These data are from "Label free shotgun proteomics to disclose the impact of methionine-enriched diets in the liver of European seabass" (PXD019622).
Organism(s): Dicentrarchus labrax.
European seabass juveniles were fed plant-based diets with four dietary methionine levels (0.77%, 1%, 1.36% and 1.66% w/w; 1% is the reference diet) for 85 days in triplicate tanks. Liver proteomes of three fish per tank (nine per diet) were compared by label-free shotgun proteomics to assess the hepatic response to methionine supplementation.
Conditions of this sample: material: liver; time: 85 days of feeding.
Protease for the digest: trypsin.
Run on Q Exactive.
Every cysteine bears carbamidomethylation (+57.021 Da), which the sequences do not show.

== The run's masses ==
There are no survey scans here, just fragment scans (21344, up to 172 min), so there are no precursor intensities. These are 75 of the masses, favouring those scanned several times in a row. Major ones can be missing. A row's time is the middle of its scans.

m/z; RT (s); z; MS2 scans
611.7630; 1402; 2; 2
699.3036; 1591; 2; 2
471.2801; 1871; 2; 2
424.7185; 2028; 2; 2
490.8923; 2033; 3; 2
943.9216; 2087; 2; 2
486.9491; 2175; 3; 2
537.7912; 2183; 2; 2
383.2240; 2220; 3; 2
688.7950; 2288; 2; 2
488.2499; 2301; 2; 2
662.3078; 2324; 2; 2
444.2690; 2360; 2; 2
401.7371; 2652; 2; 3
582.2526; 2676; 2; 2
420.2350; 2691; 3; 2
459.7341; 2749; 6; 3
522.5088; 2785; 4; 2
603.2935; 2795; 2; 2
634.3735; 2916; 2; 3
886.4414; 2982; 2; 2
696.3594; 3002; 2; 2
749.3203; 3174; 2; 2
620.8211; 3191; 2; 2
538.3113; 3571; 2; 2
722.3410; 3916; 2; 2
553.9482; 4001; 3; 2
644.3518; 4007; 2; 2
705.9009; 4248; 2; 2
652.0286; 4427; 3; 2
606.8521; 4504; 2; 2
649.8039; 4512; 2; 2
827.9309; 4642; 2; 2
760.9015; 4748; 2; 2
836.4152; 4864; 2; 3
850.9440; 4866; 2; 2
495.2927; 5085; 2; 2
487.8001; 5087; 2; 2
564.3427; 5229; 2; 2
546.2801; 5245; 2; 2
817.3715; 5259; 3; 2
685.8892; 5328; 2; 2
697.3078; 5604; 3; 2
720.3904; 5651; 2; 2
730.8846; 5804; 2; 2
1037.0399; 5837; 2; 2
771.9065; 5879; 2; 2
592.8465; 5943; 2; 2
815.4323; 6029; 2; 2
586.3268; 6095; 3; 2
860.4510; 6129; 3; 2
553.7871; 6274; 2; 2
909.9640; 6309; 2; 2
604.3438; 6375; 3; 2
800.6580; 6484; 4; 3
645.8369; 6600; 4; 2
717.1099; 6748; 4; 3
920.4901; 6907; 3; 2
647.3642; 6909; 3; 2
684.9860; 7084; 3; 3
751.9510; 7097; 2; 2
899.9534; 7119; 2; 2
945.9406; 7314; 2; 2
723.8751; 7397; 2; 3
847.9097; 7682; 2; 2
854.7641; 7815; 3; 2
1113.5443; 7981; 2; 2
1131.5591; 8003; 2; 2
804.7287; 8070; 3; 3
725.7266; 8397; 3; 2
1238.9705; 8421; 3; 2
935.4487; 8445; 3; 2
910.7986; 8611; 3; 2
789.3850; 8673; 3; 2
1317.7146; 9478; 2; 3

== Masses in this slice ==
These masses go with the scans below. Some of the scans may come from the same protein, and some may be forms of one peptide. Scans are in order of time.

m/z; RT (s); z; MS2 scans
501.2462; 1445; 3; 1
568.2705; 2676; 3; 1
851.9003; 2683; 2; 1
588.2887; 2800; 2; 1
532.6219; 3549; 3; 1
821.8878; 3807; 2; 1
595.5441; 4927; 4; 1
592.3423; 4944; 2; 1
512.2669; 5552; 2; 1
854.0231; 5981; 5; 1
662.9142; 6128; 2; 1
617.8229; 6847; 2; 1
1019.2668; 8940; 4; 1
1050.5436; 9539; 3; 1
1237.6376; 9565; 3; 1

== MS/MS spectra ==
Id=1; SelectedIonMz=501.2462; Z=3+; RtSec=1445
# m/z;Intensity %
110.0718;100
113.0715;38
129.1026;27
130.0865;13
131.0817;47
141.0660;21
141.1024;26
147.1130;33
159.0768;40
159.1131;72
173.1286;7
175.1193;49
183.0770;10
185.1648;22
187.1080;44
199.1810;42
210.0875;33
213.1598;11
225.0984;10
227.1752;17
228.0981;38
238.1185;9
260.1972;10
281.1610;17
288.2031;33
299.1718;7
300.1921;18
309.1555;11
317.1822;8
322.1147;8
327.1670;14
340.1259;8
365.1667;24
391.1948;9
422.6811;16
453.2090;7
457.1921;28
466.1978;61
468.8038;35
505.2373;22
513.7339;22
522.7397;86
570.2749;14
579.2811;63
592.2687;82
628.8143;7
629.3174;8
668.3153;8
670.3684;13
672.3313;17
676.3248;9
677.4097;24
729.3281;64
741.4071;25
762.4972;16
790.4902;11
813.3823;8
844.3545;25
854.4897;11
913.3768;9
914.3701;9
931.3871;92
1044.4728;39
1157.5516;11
Candidate peptides:
* GTSVILSDHSNSER	99%
From: NIF3-like protein 1 (nif3l1, A0A8C4DXX1)
Ion assignments:
m/z 110.0718: immonium H
m/z 131.0817: a2
m/z 141.0660: b2-18
m/z 159.0768: b2
m/z 159.1131: internal SV-28
m/z 175.1193: y1
m/z 185.1648: internal VI-28
m/z 187.1080: internal SV
m/z 199.1810: internal IL-28
m/z 213.1598: internal VI
m/z 225.0984: internal HS
m/z 227.1752: internal IL
m/z 228.0981: b3-18
m/z 300.1921: internal SVI
m/z 322.1147: internal SDH-18
m/z 327.1670: b4-18
m/z 340.1259: internal SDH
m/z 365.1667: y6^2
m/z 391.1948: y3
m/z 422.6811: y7^2
m/z 453.2090: internal LSDH
m/z 457.1921: y8-18^2
m/z 466.1978: y8^2
m/z 505.2373: y4
m/z 513.7339: y9-18^2
m/z 522.7397: y9^2
m/z 570.2749: y10-18^2
m/z 579.2811: y10^2
m/z 592.2687: y5
m/z 628.8143: y11^2
m/z 629.3174: y11^2 13C
m/z 672.3313: y12^2
m/z 729.3281: y6
m/z 844.3545: y7
m/z 913.3768: y8-18
m/z 931.3871: y8
m/z 1044.4728: y9
m/z 1157.5516: y10

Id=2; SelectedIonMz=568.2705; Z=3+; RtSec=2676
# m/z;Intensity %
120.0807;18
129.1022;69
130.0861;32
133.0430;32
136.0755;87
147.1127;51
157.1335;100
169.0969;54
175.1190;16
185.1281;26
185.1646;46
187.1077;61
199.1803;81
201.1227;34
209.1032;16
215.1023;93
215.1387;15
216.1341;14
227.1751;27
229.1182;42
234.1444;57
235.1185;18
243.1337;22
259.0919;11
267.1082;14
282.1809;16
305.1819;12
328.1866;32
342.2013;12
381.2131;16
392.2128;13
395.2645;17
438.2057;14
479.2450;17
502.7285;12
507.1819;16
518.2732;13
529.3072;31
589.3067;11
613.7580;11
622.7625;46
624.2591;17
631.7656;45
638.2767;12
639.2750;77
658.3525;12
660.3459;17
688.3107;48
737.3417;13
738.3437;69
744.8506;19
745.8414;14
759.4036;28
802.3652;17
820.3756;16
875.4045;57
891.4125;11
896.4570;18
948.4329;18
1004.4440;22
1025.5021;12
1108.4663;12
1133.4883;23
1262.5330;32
Candidate peptides:
* VDLIEEEHVCSSASK	99%
From: Complement component c3-1 (C3, F8R8R0)
Ion assignments:
m/z 129.1022: y1-18
m/z 130.0861: y1-17
m/z 133.0430: immonium C(cam)
m/z 147.1127: y1
m/z 187.1077: a2
m/z 199.1803: internal LI-28
m/z 201.1227: internal DL-28
m/z 215.1023: b2
m/z 215.1387: internal IE-28
m/z 216.1341: y2-18
m/z 227.1751: internal LI
m/z 229.1182: internal DL
m/z 234.1444: y2
m/z 243.1337: internal IE
m/z 259.0919: internal EE
m/z 267.1082: internal EH
m/z 305.1819: y3
m/z 328.1866: b3
m/z 342.2013: internal DLI
m/z 392.2128: y4
m/z 438.2057: y8^2
m/z 479.2450: y5
m/z 502.7285: y9^2
m/z 622.7625: y11-18^2
m/z 631.7656: y11^2
m/z 639.2750: y6
m/z 688.3107: y12^2
m/z 738.3437: y7
m/z 744.8506: y13^2
m/z 802.3652: y14^2
m/z 875.4045: y8
m/z 1004.4440: y9
m/z 1133.4883: y10
m/z 1262.5330: y11

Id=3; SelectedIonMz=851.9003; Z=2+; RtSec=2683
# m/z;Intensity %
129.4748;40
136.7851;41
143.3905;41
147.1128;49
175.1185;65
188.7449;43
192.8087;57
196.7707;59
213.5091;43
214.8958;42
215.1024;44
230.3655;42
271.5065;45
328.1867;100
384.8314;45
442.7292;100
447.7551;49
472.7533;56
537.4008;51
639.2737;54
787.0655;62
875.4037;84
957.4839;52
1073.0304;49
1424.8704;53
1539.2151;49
The same neutral mass as scan 2, at another charge and at about the same time. Shared peaks include that scan's b2, b3, y1, y6 and y8.
Candidate peptides:
* VDLIEEEHVCSSASK	90%
From: Complement component c3-1 (C3, F8R8R0)
Ion assignments:
m/z 147.1128: y1
m/z 215.1024: b2
m/z 328.1867: b3
m/z 639.2737: y6
m/z 875.4037: y8

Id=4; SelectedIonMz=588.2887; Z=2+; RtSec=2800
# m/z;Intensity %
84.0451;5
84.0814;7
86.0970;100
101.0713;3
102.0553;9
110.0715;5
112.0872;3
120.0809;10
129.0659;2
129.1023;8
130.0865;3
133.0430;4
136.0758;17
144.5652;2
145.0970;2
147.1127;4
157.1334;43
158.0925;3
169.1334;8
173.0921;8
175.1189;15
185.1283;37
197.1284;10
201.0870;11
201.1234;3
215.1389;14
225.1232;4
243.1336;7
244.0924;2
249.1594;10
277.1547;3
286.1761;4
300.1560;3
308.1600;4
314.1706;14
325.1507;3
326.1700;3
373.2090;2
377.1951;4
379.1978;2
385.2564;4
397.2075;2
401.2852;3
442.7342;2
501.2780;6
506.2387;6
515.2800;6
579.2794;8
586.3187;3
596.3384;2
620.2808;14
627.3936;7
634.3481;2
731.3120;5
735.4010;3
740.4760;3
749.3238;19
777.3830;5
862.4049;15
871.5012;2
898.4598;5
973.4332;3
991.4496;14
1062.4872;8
Candidate peptides:
* IAEIENEMAR	99%
From: Developmentally-regulated GTP-binding protein 1 (drg1, A0A8C4H4C9)
Ion assignments:
m/z 84.0451: immonium E-18
m/z 86.0970: immonium L/I
m/z 102.0553: immonium E
m/z 112.0872: immonium R-17
m/z 157.1334: a2
m/z 158.0925: y1-17
m/z 173.0921: internal AE-28
m/z 175.1189: y1
m/z 185.1283: b2
m/z 201.0870: internal AE
m/z 215.1389: internal EI-28
m/z 225.1232: internal EI-18
m/z 243.1336: internal EI
m/z 244.0924: internal EN
m/z 286.1761: a3
m/z 314.1706: b3
m/z 377.1951: y3
m/z 506.2387: y4
m/z 579.2794: precursor-18^2
m/z 620.2808: y5
m/z 731.3120: y6-18
m/z 749.3238: y6
m/z 862.4049: y7
m/z 973.4332: y8-18
m/z 991.4496: y8
m/z 1062.4872: y9

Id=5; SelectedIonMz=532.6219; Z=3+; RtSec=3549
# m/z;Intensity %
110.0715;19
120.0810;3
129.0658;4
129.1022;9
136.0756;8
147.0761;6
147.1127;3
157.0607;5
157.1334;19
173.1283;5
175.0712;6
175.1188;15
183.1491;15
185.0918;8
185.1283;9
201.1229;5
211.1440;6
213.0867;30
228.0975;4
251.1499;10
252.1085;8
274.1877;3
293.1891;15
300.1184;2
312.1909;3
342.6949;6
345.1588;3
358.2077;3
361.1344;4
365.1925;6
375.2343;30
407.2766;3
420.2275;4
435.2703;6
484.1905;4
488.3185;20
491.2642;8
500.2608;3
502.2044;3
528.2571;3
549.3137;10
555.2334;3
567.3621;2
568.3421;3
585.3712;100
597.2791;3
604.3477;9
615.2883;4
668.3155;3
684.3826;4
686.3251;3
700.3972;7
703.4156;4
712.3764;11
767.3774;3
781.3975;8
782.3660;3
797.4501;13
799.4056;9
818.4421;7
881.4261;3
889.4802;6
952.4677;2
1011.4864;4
Candidate peptides:
* AILHNYSPDPITVR	99%
From: Complement component c3-1 (C3, F8R8R0)
Ion assignments:
m/z 110.0715: immonium H
m/z 136.0756: immonium Y
m/z 157.1334: a2
m/z 173.1283: internal TV-28
m/z 175.1188: y1
m/z 183.1491: internal PI-28
m/z 185.0918: internal SP
m/z 185.1283: b2
m/z 201.1229: internal TV
m/z 211.1440: internal PI
m/z 213.0867: internal PD
m/z 251.1499: internal LH
m/z 252.1085: internal HN
m/z 274.1877: y2
m/z 293.1891: y5^2
m/z 300.1184: internal SPD
m/z 312.1909: internal PIT
m/z 358.2077: y3-17
m/z 365.1925: internal LHN
m/z 375.2343: y3
m/z 407.2766: a4
m/z 435.2703: b4
m/z 488.3185: y4
m/z 502.2044: internal HNYS
m/z 528.2571: internal LHNY
m/z 549.3137: b5
m/z 567.3621: y5-18
m/z 568.3421: y5-17
m/z 585.3712: y5
m/z 684.3826: a6
m/z 700.3972: y6
m/z 712.3764: b6
m/z 781.3975: b7-18
m/z 797.4501: y7
m/z 799.4056: b7
m/z 1011.4864: b9
Looks chimeric with: SSADVIACLK (2+, m/z 532.28): y1 147.1127, b2 175.0712, b4 361.1344, y3 420.2275, y4 491.2642, y5 604.3477, y6 703.4156, y7 818.4421, y8 889.4802

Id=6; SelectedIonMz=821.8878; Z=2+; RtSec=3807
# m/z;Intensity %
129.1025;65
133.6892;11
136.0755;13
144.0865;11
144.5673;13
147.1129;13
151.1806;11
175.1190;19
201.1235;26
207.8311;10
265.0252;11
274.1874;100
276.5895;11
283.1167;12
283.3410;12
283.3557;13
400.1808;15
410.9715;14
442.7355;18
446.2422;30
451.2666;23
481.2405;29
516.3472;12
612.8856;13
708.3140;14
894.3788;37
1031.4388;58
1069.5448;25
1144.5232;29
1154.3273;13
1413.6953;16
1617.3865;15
Candidate peptides:
* EVGNVLHGEMMGDVR	99%
From: Complement component c3-1 (C3, F8R8R0)
Ion assignments:
m/z 175.1190: y1
m/z 201.1235: a2
m/z 274.1874: y2
m/z 400.1808: b4
m/z 481.2405: b5-18
m/z 708.3140: y6
m/z 894.3788: y8
m/z 1031.4388: y9
m/z 1144.5232: y10

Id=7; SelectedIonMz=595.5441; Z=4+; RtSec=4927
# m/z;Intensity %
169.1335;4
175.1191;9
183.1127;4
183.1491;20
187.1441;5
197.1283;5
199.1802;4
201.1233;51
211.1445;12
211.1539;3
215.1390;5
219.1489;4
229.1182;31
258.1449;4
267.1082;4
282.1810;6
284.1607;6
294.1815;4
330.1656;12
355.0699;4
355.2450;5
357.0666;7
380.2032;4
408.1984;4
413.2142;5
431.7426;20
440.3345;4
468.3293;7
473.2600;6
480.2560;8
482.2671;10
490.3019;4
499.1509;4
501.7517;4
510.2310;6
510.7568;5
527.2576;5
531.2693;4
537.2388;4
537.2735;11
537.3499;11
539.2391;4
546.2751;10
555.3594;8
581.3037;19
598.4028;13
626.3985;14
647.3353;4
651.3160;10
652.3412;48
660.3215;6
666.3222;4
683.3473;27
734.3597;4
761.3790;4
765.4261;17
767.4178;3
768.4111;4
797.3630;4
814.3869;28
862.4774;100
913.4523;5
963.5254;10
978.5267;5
Candidate peptides: unknown

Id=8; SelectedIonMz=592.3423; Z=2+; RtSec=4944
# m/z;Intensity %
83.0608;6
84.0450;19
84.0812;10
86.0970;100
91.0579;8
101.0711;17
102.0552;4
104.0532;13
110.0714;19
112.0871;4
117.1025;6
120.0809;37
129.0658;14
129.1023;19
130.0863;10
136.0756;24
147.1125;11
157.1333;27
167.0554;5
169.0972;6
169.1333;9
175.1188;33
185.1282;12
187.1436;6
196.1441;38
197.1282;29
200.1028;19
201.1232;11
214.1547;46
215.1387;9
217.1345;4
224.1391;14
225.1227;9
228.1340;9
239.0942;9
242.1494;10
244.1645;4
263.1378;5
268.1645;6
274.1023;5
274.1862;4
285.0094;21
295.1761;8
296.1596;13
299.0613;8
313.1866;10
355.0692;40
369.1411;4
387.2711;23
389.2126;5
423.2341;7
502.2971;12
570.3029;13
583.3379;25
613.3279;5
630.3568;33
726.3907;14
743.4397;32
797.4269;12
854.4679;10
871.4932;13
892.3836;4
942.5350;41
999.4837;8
Candidate peptides:
* QIAQLQDLVR	99%
From: Syntaxin 5A (stx5a, A0A8C4HUZ9)
Ion assignments:
m/z 84.0450: immonium Q-17
m/z 86.0970: immonium L/I
m/z 101.0711: a1
m/z 112.0871: immonium R-17
m/z 157.1333: internal IA-28
m/z 175.1188: y1
m/z 185.1282: internal IA
m/z 200.1028: internal AQ
m/z 214.1547: a2
m/z 224.1391: b2-18
m/z 225.1227: b2-17
m/z 242.1494: b2
m/z 274.1862: y2
m/z 295.1761: b3-18
m/z 296.1596: b3-17
m/z 313.1866: b3
m/z 387.2711: y3
m/z 423.2341: b4-18
m/z 502.2971: y4
m/z 583.3379: precursor-18^2
m/z 613.3279: y5-17
m/z 630.3568: y5
m/z 743.4397: y6
m/z 854.4679: y7-17
m/z 871.4932: y7
m/z 942.5350: y8

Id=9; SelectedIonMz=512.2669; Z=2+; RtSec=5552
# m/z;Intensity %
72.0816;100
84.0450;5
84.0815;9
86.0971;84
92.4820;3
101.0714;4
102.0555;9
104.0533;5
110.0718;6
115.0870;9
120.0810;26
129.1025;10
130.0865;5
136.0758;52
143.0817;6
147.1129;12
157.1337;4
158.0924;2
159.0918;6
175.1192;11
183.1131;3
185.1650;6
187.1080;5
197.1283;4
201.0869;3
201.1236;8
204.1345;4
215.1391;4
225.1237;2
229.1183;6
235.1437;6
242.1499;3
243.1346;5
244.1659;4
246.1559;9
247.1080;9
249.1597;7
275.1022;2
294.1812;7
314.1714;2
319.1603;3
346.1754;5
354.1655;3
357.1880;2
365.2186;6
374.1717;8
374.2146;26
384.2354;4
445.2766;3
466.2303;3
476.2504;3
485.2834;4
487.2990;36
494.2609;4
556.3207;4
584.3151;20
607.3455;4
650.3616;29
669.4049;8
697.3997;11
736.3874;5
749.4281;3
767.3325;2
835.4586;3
Candidate peptides:
* [-17.0265]-QYVYLQAR	99%
From: Complement component c3-1 (C3, F8R8R0)
Ion assignments:
m/z 72.0816: immonium V
m/z 84.0450: a1
m/z 86.0971: immonium L/I
m/z 101.0714: immonium Q
m/z 136.0758: immonium Y
m/z 158.0924: y1-17
m/z 175.1192: y1
m/z 242.1499: internal LQ
m/z 246.1559: y2
m/z 247.1080: a2
m/z 275.1022: b2
m/z 346.1754: a3
m/z 357.1880: y3-17
m/z 374.1717: b3
m/z 374.2146: y3
m/z 476.2504: internal YLQA
m/z 487.2990: y4
m/z 650.3616: y5
m/z 749.4281: y6
Looks chimeric with: RLNEALVEIEAFK (3+, m/z 511.29): y1 147.1129, y2 294.1812, y3 365.2186, b3 384.2354, y4 494.2609, b5 584.3151, y5 607.3455, b6 697.3997, y6 736.3874, y7 835.4586

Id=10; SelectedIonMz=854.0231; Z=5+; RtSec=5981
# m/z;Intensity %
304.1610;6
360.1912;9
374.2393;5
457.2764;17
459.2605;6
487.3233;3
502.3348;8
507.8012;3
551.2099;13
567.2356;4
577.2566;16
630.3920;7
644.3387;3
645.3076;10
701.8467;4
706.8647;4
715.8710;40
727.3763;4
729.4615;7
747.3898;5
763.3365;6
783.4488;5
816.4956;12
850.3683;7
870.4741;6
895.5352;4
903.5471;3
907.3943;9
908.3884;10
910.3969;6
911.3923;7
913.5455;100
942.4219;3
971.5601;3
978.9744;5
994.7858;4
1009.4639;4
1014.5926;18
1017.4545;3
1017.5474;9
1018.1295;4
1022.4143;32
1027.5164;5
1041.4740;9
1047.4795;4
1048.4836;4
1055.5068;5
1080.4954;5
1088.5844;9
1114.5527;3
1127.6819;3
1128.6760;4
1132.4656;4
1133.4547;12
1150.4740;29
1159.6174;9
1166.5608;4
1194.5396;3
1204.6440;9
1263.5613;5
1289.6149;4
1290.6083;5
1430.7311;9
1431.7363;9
Candidate peptides:
* ACDSGTILQHSVNRPDSSGIHVSVTCSDSALTPSVQTLLR	90%
From: NIF3-like protein 1 (nif3l1, A0A8C4DXX1)
Ion assignments:
m/z 457.2764: y8^2
m/z 502.3348: y4
m/z 507.8012: y9^2
m/z 577.2566: b11-17^2
m/z 630.3920: y5
m/z 729.4615: y6
m/z 816.4956: y7
m/z 895.5352: y8-18
m/z 913.5455: y8
m/z 1014.5926: y9
m/z 1048.4836: b20^2
m/z 1127.6819: y10
m/z 1128.6760: y10 13C
m/z 1166.5608: b22^2

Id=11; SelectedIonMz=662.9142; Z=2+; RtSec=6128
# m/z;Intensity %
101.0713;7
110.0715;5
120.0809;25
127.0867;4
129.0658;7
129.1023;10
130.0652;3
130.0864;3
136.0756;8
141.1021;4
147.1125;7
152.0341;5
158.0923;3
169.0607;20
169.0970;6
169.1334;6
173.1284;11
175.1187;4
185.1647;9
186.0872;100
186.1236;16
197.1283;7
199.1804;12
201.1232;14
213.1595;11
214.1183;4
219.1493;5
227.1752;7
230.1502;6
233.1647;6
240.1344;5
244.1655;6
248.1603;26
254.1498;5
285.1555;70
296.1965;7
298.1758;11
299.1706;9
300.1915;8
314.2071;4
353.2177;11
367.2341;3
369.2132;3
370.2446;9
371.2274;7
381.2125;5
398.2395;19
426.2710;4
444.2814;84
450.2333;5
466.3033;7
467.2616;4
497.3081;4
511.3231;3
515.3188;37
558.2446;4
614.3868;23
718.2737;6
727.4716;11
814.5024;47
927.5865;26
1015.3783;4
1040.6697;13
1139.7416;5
Candidate peptides:
* GQVLISLVAPVTK	99%
From: Complement component c3-1 (C3, F8R8R0)
Ion assignments:
m/z 101.0713: immonium Q
m/z 129.1023: y1-18
m/z 130.0864: y1-17
m/z 141.1021: internal AP-28
m/z 147.1125: y1
m/z 158.0923: a2
m/z 169.0607: b2-17
m/z 169.0970: internal AP
m/z 169.1334: internal PV-28
m/z 173.1284: internal IS-28
m/z 185.1647: internal VL-28
m/z 186.0872: b2
m/z 197.1283: internal PV
m/z 199.1804: internal LI-28
m/z 201.1232: internal IS
m/z 213.1595: internal VL
m/z 227.1752: internal LI
m/z 230.1502: y2-18
m/z 248.1603: y2
m/z 285.1555: b3
m/z 296.1965: internal LIS-18
m/z 298.1758: internal PVT
m/z 300.1915: internal SLV
m/z 314.2071: internal LIS
m/z 367.2341: internal VAPV
m/z 369.2132: internal APVT
m/z 370.2446: a4
m/z 371.2274: internal SLVA
m/z 381.2125: b4-17
m/z 398.2395: b4
m/z 426.2710: y4-18
m/z 444.2814: y4
m/z 497.3081: y5-18
m/z 511.3231: b5
m/z 515.3188: y5
m/z 614.3868: y6
m/z 727.4716: y7
m/z 814.5024: y8
m/z 927.5865: y9
m/z 1040.6697: y10
m/z 1139.7416: y11

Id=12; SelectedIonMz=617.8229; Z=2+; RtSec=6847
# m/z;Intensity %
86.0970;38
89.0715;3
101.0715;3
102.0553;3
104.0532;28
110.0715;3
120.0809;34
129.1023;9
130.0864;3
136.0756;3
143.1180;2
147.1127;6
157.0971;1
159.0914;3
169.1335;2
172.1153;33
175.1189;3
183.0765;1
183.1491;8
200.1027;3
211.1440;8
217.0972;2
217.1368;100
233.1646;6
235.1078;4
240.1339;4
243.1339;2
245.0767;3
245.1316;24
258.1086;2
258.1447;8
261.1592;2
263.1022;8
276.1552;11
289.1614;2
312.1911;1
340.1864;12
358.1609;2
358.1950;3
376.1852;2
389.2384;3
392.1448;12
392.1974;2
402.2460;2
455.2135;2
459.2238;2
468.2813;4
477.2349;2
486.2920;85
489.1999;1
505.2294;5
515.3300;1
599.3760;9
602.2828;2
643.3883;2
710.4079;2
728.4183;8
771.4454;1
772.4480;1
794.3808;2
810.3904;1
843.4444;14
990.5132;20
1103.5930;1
Candidate peptides:
* MLFDEIPLEK	99%
From: Methylmalonyl-CoA mutase, mitochondrial (mmut, A0A8C4I3N6)
Ion assignments:
m/z 86.0970: immonium L/I
m/z 102.0553: immonium E
m/z 104.0532: immonium M
m/z 120.0809: immonium F
m/z 129.1023: y1-18
m/z 130.0864: y1-17
m/z 147.1127: y1
m/z 183.1491: internal IP-28
m/z 211.1440: internal IP
m/z 217.1368: a2
m/z 233.1646: internal LF-28
m/z 235.1078: internal FD-28
m/z 243.1339: internal EI
m/z 245.0767: internal DE
m/z 245.1316: b2
m/z 258.1447: y2-18
m/z 261.1592: internal LF
m/z 263.1022: internal FD
m/z 276.1552: y2
m/z 340.1864: internal EIP
m/z 358.1609: internal DEI
m/z 376.1852: internal LFD
m/z 389.2384: y3
m/z 392.1448: internal FDE
m/z 392.1974: b3
m/z 455.2135: internal DEIP
m/z 468.2813: y4-18
m/z 486.2920: y4
m/z 505.2294: internal LFDE
m/z 599.3760: y5
m/z 710.4079: y6-18
m/z 728.4183: y6
m/z 843.4444: y7
m/z 990.5132: y8
m/z 1103.5930: y9

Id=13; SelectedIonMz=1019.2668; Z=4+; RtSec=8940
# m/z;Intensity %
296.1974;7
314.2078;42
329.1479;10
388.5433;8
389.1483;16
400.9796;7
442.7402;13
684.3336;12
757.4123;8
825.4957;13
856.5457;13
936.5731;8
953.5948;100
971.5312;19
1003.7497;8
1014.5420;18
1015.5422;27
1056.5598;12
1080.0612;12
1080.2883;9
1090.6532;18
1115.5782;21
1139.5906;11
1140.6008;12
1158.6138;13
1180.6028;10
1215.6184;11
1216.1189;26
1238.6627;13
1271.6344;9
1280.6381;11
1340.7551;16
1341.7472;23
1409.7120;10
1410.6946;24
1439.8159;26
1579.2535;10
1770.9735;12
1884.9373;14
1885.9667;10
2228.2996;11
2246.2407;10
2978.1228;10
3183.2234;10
Candidate peptides:
* TVLLTNDLTDAVMQEAEAMSCDLIVSYHPPLFRPVK	90%
From: NIF3-like protein 1 (nif3l1, A0A8C4DXX1)
Ion assignments:
m/z 296.1974: b3-18
m/z 314.2078: b3
m/z 329.1479: internal QEA
m/z 389.1483: internal MQE
m/z 757.4123: b7
m/z 856.5457: y7
m/z 936.5731: y8-17
m/z 953.5948: y8
m/z 971.5312: b9
m/z 1014.5420: y17^2
m/z 1080.0612: y18^2
m/z 1090.6532: y9
m/z 1115.5782: y19^2
m/z 1139.5906: b11-18
m/z 1140.6008: b11-18 13C
m/z 1215.6184: y21^2
m/z 1216.1189: y21^2 13C
m/z 1238.6627: b12-18
m/z 1271.6344: y22-17^2
m/z 1340.7551: y11
m/z 1341.7472: y11 13C
m/z 1439.8159: y12

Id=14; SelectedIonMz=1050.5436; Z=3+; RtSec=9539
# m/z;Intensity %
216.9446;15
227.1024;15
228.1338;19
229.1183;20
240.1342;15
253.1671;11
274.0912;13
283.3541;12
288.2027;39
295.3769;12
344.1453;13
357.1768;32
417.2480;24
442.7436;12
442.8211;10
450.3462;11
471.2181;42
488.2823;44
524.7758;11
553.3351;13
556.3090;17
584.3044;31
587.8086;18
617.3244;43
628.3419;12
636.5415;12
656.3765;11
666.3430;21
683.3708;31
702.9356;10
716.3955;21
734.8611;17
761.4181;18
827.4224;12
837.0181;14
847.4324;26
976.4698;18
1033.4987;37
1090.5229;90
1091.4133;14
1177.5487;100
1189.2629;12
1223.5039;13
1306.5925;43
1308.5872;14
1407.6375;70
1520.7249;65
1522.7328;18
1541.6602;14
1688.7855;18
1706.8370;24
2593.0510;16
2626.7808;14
Candidate peptides:
* NIQDLVGSSIFVAVSVLTESGGEMVEAELR	99%
From: Complement component c3-1 (C3, F8R8R0)
Ion assignments:
m/z 228.1338: b2
m/z 229.1183: internal DL
m/z 288.2027: y2
m/z 357.1768: internal IQD
m/z 417.2480: y3
m/z 471.2181: b4
m/z 488.2823: y4
m/z 556.3090: a5
m/z 584.3044: b5
m/z 617.3244: y5
m/z 666.3430: b6-17
m/z 683.3708: b6
m/z 716.3955: y6
m/z 827.4224: b8
m/z 847.4324: y7
m/z 976.4698: y8
m/z 1033.4987: y9
m/z 1090.5229: y10
m/z 1177.5487: y11
m/z 1306.5925: y12
m/z 1407.6375: y13
m/z 1520.7249: y14
m/z 1706.8370: y16

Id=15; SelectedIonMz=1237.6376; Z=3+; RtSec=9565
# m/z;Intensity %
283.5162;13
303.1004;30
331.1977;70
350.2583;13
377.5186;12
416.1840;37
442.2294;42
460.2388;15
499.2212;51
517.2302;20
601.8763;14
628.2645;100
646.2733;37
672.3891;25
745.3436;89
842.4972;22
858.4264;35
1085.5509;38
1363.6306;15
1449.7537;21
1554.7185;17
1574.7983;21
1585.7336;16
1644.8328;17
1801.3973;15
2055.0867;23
Candidate peptides:
* [+42.0106]-MELTEVLQVMEQLAPLSLAESWDNVGLLVEPSK	90%
From: NIF3-like protein 1 (nif3l1, A0A8C4DXX1)
Ion assignments:
m/z 303.1004: b2
m/z 331.1977: y3
m/z 416.1840: b3
m/z 442.2294: y4-18
m/z 460.2388: y4
m/z 499.2212: b4-18
m/z 517.2302: b4
m/z 628.2645: b5-18
m/z 646.2733: b5
m/z 672.3891: y6
m/z 745.3436: b6
m/z 842.4972: y8
m/z 858.4264: b7
m/z 1085.5509: b9

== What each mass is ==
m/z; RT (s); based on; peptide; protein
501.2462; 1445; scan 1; GTSVILSDHSNSER; nif3l1
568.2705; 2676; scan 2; VDLIEEEHVCSSASK; Complement component c3-1 (F8R8R0)
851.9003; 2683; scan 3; VDLIEEEHVCSSASK; Complement component c3-1 (F8R8R0)
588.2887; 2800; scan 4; IAEIENEMAR; drg1
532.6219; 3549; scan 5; AILHNYSPDPITVR; Complement component c3-1 (F8R8R0)
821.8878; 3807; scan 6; EVGNVLHGEMMGDVR; Complement component c3-1 (F8R8R0)
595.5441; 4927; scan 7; not assigned; -
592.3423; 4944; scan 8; QIAQLQDLVR; stx5a
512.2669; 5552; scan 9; [-17.0265]-QYVYLQAR; Complement component c3-1 (F8R8R0)
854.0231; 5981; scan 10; ACDSGTILQHSVNRPDSSGIHVSVTCSDSALTPSVQTLLR; nif3l1
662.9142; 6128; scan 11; GQVLISLVAPVTK; Complement component c3-1 (F8R8R0)
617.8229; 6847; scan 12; MLFDEIPLEK; mmut
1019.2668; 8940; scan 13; TVLLTNDLTDAVMQEAEAMSCDLIVSYHPPLFRPVK; nif3l1
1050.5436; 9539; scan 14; NIQDLVGSSIFVAVSVLTESGGEMVEAELR; Complement component c3-1 (F8R8R0)
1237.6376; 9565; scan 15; [+42.0106]-MELTEVLQVMEQLAPLSLAESWDNVGLLVEPSK; nif3l1

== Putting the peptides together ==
- Scans 1, 10, 13 and 15: 4 peptides of NIF3-like protein 1 (nif3l1, A0A8C4DXX1). These scans cover residues 87-119, 125-160, 244-283 and 387-400 of its 433 residues.
- Scans 2, 3, 5, 6, 9, 11 and 14: 6 peptides of Complement component c3-1 (C3, F8R8R0). These scans cover residues 105-112, 319-348, 506-518, 840-868 and 1111-1125 of its 1653 residues.